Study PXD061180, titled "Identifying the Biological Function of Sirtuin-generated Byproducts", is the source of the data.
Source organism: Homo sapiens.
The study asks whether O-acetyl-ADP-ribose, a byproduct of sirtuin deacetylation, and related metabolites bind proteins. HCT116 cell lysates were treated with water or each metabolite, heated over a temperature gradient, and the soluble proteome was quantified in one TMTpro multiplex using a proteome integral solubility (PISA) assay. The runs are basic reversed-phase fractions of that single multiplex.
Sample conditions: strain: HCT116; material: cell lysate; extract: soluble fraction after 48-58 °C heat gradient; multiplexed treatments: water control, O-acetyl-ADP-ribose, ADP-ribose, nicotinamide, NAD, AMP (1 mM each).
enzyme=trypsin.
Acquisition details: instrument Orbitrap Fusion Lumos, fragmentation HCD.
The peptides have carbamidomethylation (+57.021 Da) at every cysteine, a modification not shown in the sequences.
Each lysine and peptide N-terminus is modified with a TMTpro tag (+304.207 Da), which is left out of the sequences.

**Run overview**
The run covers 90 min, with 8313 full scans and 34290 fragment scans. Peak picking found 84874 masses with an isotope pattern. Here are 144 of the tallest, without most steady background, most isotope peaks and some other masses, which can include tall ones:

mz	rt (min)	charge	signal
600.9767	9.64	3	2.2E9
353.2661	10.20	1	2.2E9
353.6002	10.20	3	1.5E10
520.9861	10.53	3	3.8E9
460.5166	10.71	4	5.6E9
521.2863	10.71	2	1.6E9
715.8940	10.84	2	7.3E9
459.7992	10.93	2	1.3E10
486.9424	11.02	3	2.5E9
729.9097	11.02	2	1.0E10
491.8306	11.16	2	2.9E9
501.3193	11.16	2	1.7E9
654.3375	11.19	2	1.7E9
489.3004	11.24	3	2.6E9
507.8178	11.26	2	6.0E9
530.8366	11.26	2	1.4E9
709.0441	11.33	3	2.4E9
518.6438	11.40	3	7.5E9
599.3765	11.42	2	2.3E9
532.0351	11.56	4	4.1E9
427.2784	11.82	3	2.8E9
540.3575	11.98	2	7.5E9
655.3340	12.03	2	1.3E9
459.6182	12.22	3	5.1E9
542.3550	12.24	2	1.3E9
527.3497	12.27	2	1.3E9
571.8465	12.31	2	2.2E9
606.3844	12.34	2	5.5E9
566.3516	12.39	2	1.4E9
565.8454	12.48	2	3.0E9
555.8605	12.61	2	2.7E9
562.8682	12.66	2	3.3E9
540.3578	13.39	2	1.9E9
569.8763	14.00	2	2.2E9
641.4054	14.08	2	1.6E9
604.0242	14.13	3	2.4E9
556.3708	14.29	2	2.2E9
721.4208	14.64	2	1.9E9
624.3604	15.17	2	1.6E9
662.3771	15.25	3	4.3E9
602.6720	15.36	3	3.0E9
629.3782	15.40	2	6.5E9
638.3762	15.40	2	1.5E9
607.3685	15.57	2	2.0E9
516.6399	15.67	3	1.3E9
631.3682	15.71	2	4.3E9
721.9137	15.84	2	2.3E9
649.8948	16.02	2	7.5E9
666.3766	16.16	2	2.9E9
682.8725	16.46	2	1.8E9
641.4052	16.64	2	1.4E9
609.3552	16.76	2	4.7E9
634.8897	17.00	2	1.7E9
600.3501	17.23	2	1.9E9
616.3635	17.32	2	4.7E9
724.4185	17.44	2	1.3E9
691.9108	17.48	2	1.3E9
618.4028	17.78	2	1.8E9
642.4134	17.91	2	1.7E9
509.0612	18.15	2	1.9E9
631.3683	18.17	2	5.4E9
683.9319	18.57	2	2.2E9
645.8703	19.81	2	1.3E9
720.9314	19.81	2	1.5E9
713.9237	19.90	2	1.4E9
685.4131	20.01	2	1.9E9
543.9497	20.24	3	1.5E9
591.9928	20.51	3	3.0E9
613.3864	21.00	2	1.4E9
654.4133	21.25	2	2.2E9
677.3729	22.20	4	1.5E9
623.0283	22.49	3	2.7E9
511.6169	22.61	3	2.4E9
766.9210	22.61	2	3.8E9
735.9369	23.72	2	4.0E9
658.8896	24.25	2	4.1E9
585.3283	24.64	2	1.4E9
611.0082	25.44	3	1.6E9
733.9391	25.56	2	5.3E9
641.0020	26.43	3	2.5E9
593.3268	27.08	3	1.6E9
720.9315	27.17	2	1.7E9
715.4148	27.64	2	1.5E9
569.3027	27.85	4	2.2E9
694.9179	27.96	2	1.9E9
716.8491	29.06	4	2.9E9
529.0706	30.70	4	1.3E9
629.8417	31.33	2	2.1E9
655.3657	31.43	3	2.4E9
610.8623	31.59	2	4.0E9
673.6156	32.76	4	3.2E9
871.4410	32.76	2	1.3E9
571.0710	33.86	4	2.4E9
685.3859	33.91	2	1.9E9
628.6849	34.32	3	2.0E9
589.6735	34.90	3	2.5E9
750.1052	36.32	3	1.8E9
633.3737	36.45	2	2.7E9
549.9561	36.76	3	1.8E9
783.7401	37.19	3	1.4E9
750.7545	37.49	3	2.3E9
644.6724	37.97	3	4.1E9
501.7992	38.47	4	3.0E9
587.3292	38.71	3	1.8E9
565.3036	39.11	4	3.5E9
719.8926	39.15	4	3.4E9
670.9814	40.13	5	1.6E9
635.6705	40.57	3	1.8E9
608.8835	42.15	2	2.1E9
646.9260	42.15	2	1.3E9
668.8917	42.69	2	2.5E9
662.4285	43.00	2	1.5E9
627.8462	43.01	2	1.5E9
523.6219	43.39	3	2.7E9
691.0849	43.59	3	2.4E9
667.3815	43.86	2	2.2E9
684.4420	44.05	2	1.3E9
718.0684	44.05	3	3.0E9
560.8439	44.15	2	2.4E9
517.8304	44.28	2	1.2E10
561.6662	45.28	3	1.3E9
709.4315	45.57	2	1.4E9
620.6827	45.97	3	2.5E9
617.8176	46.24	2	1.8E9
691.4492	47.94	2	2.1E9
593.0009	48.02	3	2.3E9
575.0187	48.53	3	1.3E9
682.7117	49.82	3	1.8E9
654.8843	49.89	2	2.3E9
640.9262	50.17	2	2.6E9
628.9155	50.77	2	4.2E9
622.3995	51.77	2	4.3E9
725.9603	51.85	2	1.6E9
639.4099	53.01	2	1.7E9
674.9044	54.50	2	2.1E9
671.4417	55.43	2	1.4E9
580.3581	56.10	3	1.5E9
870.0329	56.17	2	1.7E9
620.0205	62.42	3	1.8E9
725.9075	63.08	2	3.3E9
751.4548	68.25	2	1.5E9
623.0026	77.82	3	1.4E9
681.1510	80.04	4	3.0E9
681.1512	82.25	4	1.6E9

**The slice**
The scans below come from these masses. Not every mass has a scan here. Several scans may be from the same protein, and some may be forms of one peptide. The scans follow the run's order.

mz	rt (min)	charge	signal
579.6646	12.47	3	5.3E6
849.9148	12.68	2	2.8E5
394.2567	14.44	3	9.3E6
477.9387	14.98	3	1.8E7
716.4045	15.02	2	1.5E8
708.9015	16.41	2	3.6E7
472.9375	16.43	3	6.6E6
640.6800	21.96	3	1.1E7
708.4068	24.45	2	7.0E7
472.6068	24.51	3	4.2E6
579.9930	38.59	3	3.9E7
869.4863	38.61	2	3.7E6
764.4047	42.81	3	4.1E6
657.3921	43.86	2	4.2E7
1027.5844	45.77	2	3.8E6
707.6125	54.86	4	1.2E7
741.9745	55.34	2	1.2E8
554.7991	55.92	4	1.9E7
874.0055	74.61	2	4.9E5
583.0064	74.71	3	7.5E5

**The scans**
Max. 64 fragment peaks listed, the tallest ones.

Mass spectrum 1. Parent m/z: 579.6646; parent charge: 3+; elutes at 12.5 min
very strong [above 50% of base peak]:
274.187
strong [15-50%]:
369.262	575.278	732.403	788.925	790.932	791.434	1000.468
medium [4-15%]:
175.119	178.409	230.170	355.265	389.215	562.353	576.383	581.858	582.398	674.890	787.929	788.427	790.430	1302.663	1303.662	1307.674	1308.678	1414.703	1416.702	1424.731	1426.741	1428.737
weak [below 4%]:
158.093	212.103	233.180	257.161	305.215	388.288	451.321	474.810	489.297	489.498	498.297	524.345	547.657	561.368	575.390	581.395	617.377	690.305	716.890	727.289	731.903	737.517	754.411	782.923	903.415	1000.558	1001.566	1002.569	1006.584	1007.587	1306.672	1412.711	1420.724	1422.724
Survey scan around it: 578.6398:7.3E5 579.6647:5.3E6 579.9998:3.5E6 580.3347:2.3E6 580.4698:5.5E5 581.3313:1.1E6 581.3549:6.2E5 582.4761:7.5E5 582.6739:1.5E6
Fragment assignments:
175.119  y1 +R
274.187  y2 +V
389.215  y3 +D
575.278  y5 +AD
690.305  y6 +D
903.415  y8 +NV
1000.468  y9 +P
737.517  b1 +K
369.262  b1^2
474.810  b3^2 +PN
524.345  b4^2 +V
581.858  b5^2 +D
617.377  b6^2 +A
674.890  b7^2 +D
732.403  b8^2 +D
158.093  y1-17
257.161  y2-17
212.103  internal PN
305.215  cleaved tag
Call: KPNVDADDVR (very strong)
Protein: Transcription initiation factor TFIID subunit 9B (TAF9B, Q9HBM6)

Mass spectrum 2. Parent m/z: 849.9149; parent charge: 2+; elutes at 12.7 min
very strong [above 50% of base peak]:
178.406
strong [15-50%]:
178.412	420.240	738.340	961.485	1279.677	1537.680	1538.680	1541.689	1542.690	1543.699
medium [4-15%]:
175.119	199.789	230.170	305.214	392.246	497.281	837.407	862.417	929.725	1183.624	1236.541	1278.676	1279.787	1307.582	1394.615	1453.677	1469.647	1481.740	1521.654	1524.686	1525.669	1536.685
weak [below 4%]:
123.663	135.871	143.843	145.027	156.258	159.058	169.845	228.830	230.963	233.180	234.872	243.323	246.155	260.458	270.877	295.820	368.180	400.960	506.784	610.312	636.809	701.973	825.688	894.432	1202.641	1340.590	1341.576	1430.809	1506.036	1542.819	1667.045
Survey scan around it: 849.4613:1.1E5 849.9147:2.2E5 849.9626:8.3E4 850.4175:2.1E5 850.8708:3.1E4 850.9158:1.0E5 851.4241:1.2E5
Fragment assignments:
175.119  y1 +R
246.155  y2 +A
862.417  y9
961.485  y10 +V
1236.541  y12 +CD
1307.582  y13 +A
392.246  b1 +S
738.340  b4 +ACD
837.407  b5 +V
894.432  b6 +G
1340.590  b11
1453.677  b12 +L
305.214  cleaved tag
Call: SACDVGGCTGALAR (very strong)
Protein: Probable bifunctional dTTP/UTP pyrophosphatase/methyltransferase protein (ASMTL, O95671)

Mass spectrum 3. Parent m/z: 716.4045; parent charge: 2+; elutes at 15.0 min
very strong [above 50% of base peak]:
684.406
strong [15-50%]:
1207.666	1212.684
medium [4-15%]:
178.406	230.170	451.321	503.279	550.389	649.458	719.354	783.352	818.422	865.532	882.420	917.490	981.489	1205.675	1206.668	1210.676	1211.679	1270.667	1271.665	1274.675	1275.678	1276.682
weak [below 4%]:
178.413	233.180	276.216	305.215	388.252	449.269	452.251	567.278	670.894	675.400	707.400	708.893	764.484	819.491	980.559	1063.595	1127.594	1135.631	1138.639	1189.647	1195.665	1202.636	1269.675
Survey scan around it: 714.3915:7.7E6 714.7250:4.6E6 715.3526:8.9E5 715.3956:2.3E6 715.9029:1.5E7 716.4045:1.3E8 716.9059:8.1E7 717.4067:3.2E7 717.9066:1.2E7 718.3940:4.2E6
Fragment assignments:
451.321  y1 +K
550.389  y2 +V
649.458  y3 +V
764.484  y4 +D
865.532  y5 +T
980.559  y6 +D
452.251  b1 +M[Oxidation]
567.278  b2 +D
783.352  b4 +TD
882.420  b5 +V
981.489  b6 +V
503.279  b2-64
719.354  b4-64
818.422  b5-64
917.490  b6-64
684.406  precursor-64^2
707.400  precursor-18^2
305.215  cleaved tag
Call: M[Oxidation]DTDVVK (very strong)
Protein: Ubiquitin-conjugating enzyme E2 H (UBE2H, P62256)

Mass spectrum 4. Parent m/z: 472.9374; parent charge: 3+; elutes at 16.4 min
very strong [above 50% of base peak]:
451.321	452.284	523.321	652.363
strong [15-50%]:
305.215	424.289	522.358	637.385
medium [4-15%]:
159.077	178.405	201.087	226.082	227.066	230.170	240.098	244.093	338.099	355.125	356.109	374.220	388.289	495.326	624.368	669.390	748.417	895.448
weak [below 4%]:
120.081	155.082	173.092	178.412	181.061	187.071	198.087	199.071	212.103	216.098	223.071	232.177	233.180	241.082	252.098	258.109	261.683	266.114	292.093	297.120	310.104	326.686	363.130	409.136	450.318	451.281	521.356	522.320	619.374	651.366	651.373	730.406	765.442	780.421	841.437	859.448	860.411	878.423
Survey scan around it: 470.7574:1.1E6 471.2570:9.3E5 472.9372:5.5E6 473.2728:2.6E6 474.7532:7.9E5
Fragment assignments:
451.321  y1 +K
522.358  y2 +A
261.683  y2^2
637.385  y3 +D
765.442  y4 +Q
452.284  b1 +F
523.321  b2 +A
652.363  b3 +E
780.421  b4 +Q
895.448  b5 +D
619.374  y3-18
748.417  y4-17
374.220  y4-18^2
878.423  b5-17
424.289  a1
495.326  a2
624.368  a3
159.077  internal DA-28
173.092  internal AE-28
187.071  internal DA
201.087  internal AE
216.098  internal QD-28
240.098  internal EQ-18
244.093  internal QD
258.109  internal EQ
120.081  F immonium
305.215  cleaved tag
Call: FAEQDAK (very strong)
Protein: Peptidyl-prolyl cis-trans isomerase FKBP5 (FKBP5, Q13451)

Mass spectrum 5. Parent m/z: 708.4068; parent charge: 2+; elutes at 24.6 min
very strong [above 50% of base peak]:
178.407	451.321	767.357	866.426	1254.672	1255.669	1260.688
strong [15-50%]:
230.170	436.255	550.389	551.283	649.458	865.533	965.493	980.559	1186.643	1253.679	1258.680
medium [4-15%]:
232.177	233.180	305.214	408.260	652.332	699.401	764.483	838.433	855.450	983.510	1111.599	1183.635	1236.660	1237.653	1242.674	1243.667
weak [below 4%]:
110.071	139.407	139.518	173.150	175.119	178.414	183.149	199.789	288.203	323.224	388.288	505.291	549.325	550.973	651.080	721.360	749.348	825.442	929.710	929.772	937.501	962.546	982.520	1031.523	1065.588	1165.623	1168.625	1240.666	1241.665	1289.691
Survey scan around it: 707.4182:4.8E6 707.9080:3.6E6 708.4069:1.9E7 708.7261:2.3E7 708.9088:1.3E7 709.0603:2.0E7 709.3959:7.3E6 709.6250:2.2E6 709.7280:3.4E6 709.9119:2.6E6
Relative to scan 3, this peptide measures about 16.00 Da lighter. The peaks in common include that scan's y1, y2, y3, y4, y5 and y6. Moved by the same mass: that scan's b1 to 436.255, b2 to 551.283, b4 to 767.357, b5 to 866.426, b6 to 965.493.
Fragment assignments:
451.321  y1 +K
550.389  y2 +V
649.458  y3 +V
764.483  y4 +D
865.533  y5 +T
980.559  y6 +D
436.255  b1 +M
551.283  b2 +D
652.332  b3 +T
767.357  b4 +D
866.426  b5 +V
965.493  b6 +V
962.546  y6-18
749.348  b4-18
408.260  a1
838.433  a5
937.501  a6
699.401  precursor-18^2
305.214  cleaved tag
Call: MDTDVVK (very strong)
Protein: Ubiquitin-conjugating enzyme E2 H (UBE2H, P62256)

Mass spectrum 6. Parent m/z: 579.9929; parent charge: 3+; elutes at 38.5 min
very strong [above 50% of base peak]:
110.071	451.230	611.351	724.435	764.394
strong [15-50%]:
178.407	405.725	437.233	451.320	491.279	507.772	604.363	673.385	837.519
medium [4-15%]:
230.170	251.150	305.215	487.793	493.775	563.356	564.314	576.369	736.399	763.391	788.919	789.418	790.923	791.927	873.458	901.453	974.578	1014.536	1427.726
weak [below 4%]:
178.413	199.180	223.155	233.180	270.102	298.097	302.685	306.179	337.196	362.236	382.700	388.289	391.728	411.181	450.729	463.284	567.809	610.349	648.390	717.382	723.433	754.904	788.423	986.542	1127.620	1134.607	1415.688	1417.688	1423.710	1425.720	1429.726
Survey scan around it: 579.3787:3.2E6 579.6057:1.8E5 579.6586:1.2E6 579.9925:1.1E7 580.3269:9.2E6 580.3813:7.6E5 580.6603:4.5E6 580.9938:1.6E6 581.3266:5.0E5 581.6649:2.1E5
Fragment assignments:
451.320  y1 +K
611.351  y2 +C
306.179  y2^2
724.435  y3 +L
837.519  y4 +L
974.578  y5 +H
487.793  y5^2
1134.607  y6 +C
567.809  y6^2
362.236  b1 +G
491.279  b2 +E
604.363  b3 +I
764.394  b4 +C
901.453  b5 +H
451.230  b5^2
1014.536  b6 +L
507.772  b6^2
1127.620  b7 +L
564.314  b7^2
463.284  a2
576.369  a3
736.399  a4
873.458  a5
986.542  a6
223.155  internal HL-28
251.150  internal HL
270.102  internal CH-28
298.097  internal CH
411.181  internal ICH
110.071  H immonium
305.215  cleaved tag
Call: GEICHLLCK (very strong)
Protein: Peptidyl-prolyl cis-trans isomerase FKBP5 (FKBP5, Q13451)

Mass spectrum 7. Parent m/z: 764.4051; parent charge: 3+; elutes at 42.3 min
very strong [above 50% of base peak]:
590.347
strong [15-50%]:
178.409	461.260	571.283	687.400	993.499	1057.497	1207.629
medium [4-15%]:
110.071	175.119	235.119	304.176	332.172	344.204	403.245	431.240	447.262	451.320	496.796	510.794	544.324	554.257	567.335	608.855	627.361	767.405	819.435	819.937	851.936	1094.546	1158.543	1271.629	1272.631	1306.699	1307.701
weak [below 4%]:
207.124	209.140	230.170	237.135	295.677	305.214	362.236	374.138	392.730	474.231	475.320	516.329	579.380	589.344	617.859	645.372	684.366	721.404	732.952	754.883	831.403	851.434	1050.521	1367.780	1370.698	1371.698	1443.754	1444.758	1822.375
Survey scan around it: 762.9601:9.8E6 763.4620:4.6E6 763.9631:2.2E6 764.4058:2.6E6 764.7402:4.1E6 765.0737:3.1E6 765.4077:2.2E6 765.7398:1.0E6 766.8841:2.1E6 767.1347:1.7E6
Fragment assignments:
175.119  y1 +R
474.231  y4 +PSD
571.283  y5 +P
684.366  y6 +I
831.403  y7 +M[Oxidation]
1057.497  y9 +PE
1158.543  y10 +T
1271.629  y11 +L
1370.698  y12 +V
851.434  y15^2 +PPH
362.236  b1 +G
475.320  b2 +I
590.347  b3 +D
687.400  b4 +P
461.260  b6^2 +PH
510.794  b7^2 +V
567.335  b8^2 +L
617.859  b9^2 +T
554.257  y5-17
767.405  y7-64
993.499  y9-64
1094.546  y10-64
1207.629  y11-64
1306.699  y12-64
1443.754  y13-64
819.435  y15-64^2
608.855  b9-18^2
207.124  internal PH-28
209.140  internal HV-28
235.119  internal PH
237.135  internal HV
332.172  internal PPH
374.138  internal PEM[Oxidation]
431.240  internal PPHV
544.324  internal PPHVL
645.372  internal PPHVLT
110.071  H immonium
305.214  cleaved tag
819.937  y15-64^2 iso1
1272.631  y11 iso1
1307.701  y12-64 iso1
1371.698  y12 iso1
1444.758  y13-64 iso1
Call: GIDPPHVLTPEM[Oxidation]IPPSDR (very strong)
Protein: Epidermal growth factor receptor substrate 15 (EPS15, P42566)

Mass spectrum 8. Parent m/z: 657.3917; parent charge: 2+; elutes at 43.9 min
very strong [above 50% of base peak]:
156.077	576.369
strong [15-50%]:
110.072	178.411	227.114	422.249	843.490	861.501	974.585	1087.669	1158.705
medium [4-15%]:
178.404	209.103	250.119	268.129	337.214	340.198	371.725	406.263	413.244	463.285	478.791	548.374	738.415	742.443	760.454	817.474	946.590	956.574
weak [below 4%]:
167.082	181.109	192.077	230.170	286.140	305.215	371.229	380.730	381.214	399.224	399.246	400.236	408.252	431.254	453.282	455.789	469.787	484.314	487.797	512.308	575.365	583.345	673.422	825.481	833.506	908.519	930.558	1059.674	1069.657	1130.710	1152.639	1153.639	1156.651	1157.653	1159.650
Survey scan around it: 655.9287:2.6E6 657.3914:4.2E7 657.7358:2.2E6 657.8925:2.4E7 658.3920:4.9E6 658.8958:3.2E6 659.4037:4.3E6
Fragment assignments:
156.077  y1 +H
227.114  y2 +A
340.198  y3 +L
453.282  y4 +L
738.415  y7 +PST
908.519  y9 +GL
406.263  b1 +T
463.285  b2 +G
576.369  b3 +L
673.422  b4 +P
760.454  b5 +S
861.501  b6 +T
974.585  b7 +L
1087.669  b8 +L
1158.705  b9 +A
209.103  y2-18
742.443  b5-18
843.490  b6-18
956.574  b7-18
1069.657  b8-18
548.374  a3
833.506  a6
946.590  a7
1059.674  a8
1130.710  a9
268.129  internal PST-18
286.140  internal PST
399.224  internal LPST
512.308  internal PSTLL
583.345  internal PSTLLA
110.072  H immonium
305.215  cleaved tag
Call: TGLPSTLLAH (very strong)
Protein: Epidermal growth factor receptor substrate 15 (EPS15, P42566)

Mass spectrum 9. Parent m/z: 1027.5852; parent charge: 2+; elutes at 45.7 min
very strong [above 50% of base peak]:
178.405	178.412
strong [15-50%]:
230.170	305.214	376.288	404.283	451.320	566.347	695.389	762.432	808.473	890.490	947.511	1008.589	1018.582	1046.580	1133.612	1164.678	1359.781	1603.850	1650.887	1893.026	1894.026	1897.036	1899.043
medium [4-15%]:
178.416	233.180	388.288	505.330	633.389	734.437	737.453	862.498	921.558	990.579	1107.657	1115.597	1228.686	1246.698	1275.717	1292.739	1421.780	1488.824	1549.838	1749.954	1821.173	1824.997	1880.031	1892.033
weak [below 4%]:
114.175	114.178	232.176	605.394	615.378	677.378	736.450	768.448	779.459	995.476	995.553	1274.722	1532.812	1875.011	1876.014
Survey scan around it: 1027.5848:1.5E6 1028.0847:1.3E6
Fragment assignments:
451.320  y1 +K
566.347  y2 +D
695.389  y3 +E
808.473  y4 +L
921.558  y5 +L
1008.589  y6 +S
1107.657  y7 +V
1164.678  y8 +G
1292.739  y9 +Q
1421.780  y10 +E
1549.838  y11 +Q
1650.887  y12 +T
404.283  b1 +V
505.330  b2 +T
633.389  b3 +Q
762.432  b4 +E
890.490  b5 +Q
947.511  b6 +G
1046.580  b7 +V
1133.612  b8 +S
1246.698  b9 +L
1359.781  b10 +L
1488.824  b11 +E
1603.850  b12 +D
677.378  y3-18
990.579  y6-18
1274.722  y9-18
1275.717  y9-17
1532.812  y11-17
615.378  b3-18
1115.597  b8-18
1228.686  b9-18
376.288  a1
605.394  a3
734.437  a4
862.498  a5
1018.582  precursor-18^2
305.214  cleaved tag
Call: VTQEQGVSLLEDK (very strong)
Protein: Unconventional myosin-IXb (MYO9B, Q13459)

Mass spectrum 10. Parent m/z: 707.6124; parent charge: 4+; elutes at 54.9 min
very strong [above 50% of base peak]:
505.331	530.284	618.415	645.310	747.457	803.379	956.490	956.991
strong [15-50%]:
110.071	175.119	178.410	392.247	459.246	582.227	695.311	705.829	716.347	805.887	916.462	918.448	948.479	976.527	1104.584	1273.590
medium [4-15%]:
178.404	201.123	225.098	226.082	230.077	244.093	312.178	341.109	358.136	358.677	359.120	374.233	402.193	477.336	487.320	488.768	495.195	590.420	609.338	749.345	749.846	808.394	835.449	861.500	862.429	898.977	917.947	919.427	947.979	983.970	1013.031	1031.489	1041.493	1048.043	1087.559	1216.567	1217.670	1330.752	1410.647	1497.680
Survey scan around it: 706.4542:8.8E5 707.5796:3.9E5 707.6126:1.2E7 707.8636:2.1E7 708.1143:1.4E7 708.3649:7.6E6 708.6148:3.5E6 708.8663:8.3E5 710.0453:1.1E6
Fragment assignments:
175.119  y1 +R
312.178  y2 +H
459.246  y3 +F
530.284  y4 +A
645.310  y5 +D
716.347  y6 +A
358.677  y6^2
803.379  y7 +S
402.193  y7^2
916.462  y8 +L
1031.489  y9 +D
1216.567  y11 +GQ
1273.590  y12 +G
1410.647  y13 +H
705.829  y13^2
1497.680  y14 +S
749.345  y14^2
805.887  y15^2 +L
862.429  y16^2 +L
983.970  y18^2 +DQ
392.247  b1 +S
505.331  b2 +L
618.415  b3 +L
747.457  b4 +E
861.500  b5 +N
976.527  b6 +D
1104.584  b7 +Q
1217.670  b8 +L
1330.752  b9 +L
898.977  b14^2
956.490  b15^2 +D
1013.031  b16^2 +L
917.947  y17-17^2
487.320  b2-18
1087.559  b7-17
947.979  b15-17^2
1048.043  b17-17^2
477.336  a2
590.420  a3
201.123  internal LS
225.098  internal SH
226.082  internal EN-18
230.077  internal ND
244.093  internal EN
341.109  internal END-18
358.136  internal NDQ
359.120  internal END
110.071  H immonium
749.846  y14^2 iso1
918.448  y17-17^2 iso1
948.479  b15-17^2 iso1
956.991  b15^2 iso1
Call: SLLENDQLLSHGGQDLSADAFHR (very strong)
Protein: Tuftelin-interacting protein 11 (TFIP11, Q9UBB9)

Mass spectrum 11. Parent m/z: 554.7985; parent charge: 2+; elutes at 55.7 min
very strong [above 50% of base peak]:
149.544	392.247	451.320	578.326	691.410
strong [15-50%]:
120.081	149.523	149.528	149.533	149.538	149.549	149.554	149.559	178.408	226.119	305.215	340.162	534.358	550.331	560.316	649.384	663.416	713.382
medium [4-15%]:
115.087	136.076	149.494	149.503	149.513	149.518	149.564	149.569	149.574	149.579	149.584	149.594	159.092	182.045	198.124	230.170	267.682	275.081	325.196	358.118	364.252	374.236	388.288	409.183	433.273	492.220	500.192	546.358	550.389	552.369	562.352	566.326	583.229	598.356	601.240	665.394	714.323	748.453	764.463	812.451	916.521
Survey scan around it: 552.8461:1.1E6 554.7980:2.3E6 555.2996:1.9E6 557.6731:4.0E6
Fragment assignments: no ion series assigned
Call: no confident match

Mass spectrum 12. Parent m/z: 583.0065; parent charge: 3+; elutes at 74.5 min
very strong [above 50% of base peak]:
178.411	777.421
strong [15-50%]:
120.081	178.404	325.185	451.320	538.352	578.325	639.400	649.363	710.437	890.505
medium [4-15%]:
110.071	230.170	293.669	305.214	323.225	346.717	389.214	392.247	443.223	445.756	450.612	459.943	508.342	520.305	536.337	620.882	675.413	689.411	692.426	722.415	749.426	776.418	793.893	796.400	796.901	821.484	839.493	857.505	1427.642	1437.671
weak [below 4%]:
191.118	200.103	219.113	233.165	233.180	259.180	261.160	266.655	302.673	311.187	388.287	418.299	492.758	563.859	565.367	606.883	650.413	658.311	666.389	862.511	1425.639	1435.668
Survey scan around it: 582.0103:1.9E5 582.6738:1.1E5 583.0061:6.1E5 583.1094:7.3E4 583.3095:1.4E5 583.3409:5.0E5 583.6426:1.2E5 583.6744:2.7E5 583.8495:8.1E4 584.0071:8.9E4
Fragment assignments:
451.320  y1 +K
538.352  y2 +S
639.400  y3 +T
710.437  y4 +A
857.505  y5 +F
392.247  b1 +S
578.325  b2 +W
649.363  b3 +A
777.421  b4 +Q
890.505  b5 +I
692.426  y4-18
346.717  y4-18^2
839.493  y5-18
749.426  a4
862.511  a5
191.118  internal FA-28
200.103  internal AQ
219.113  internal FA
233.165  internal IF-28
261.160  internal IF
120.081  F immonium
305.214  cleaved tag
Call: SWAQIFATSK (very strong)
Protein: Protein MMS22-like (MMS22L, Q6ZRQ5)

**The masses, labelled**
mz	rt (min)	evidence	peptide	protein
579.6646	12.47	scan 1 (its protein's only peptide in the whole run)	KPNVDADDVR	TAF9B (rests on one peptide)
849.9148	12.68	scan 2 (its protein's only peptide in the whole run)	SACDVGGCTGALAR	ASMTL (rests on one peptide)
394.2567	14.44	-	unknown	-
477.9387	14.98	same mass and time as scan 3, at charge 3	M[Oxidation]DTDVVK	UBE2H
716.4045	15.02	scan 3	M[Oxidation]DTDVVK	UBE2H
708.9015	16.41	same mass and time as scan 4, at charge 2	FAEQDAK	FKBP5
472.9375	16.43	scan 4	FAEQDAK	FKBP5
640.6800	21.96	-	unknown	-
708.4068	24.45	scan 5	MDTDVVK	UBE2H
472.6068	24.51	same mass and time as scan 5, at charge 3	MDTDVVK	UBE2H
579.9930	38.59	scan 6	GEICHLLCK	FKBP5
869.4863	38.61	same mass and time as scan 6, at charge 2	GEICHLLCK	FKBP5
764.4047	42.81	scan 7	GIDPPHVLTPEM[Oxidation]IPPSDR	EPS15
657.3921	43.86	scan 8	TGLPSTLLAH	EPS15
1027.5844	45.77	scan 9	VTQEQGVSLLEDK	MYO9B
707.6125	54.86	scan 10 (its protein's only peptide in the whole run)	SLLENDQLLSHGGQDLSADAFHR	TFIP11 (rests on one peptide)
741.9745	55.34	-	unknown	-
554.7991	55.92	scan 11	unknown	-
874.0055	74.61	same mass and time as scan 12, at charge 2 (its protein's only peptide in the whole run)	SWAQIFATSK	MMS22L (rests on one peptide)
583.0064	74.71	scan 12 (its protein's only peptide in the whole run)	SWAQIFATSK	MMS22L (rests on one peptide)

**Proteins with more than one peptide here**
- Scans 4 and 6: 2 peptides of Peptidyl-prolyl cis-trans isomerase FKBP5 (FKBP5, Q13451). These scans cover residues 100-108 and 416-422 of its 457 residues.
- Scans 7 and 8: 2 peptides of Epidermal growth factor receptor substrate 15 (EPS15, P42566). These scans cover residues 255-264 and 296-313 of its 896 residues.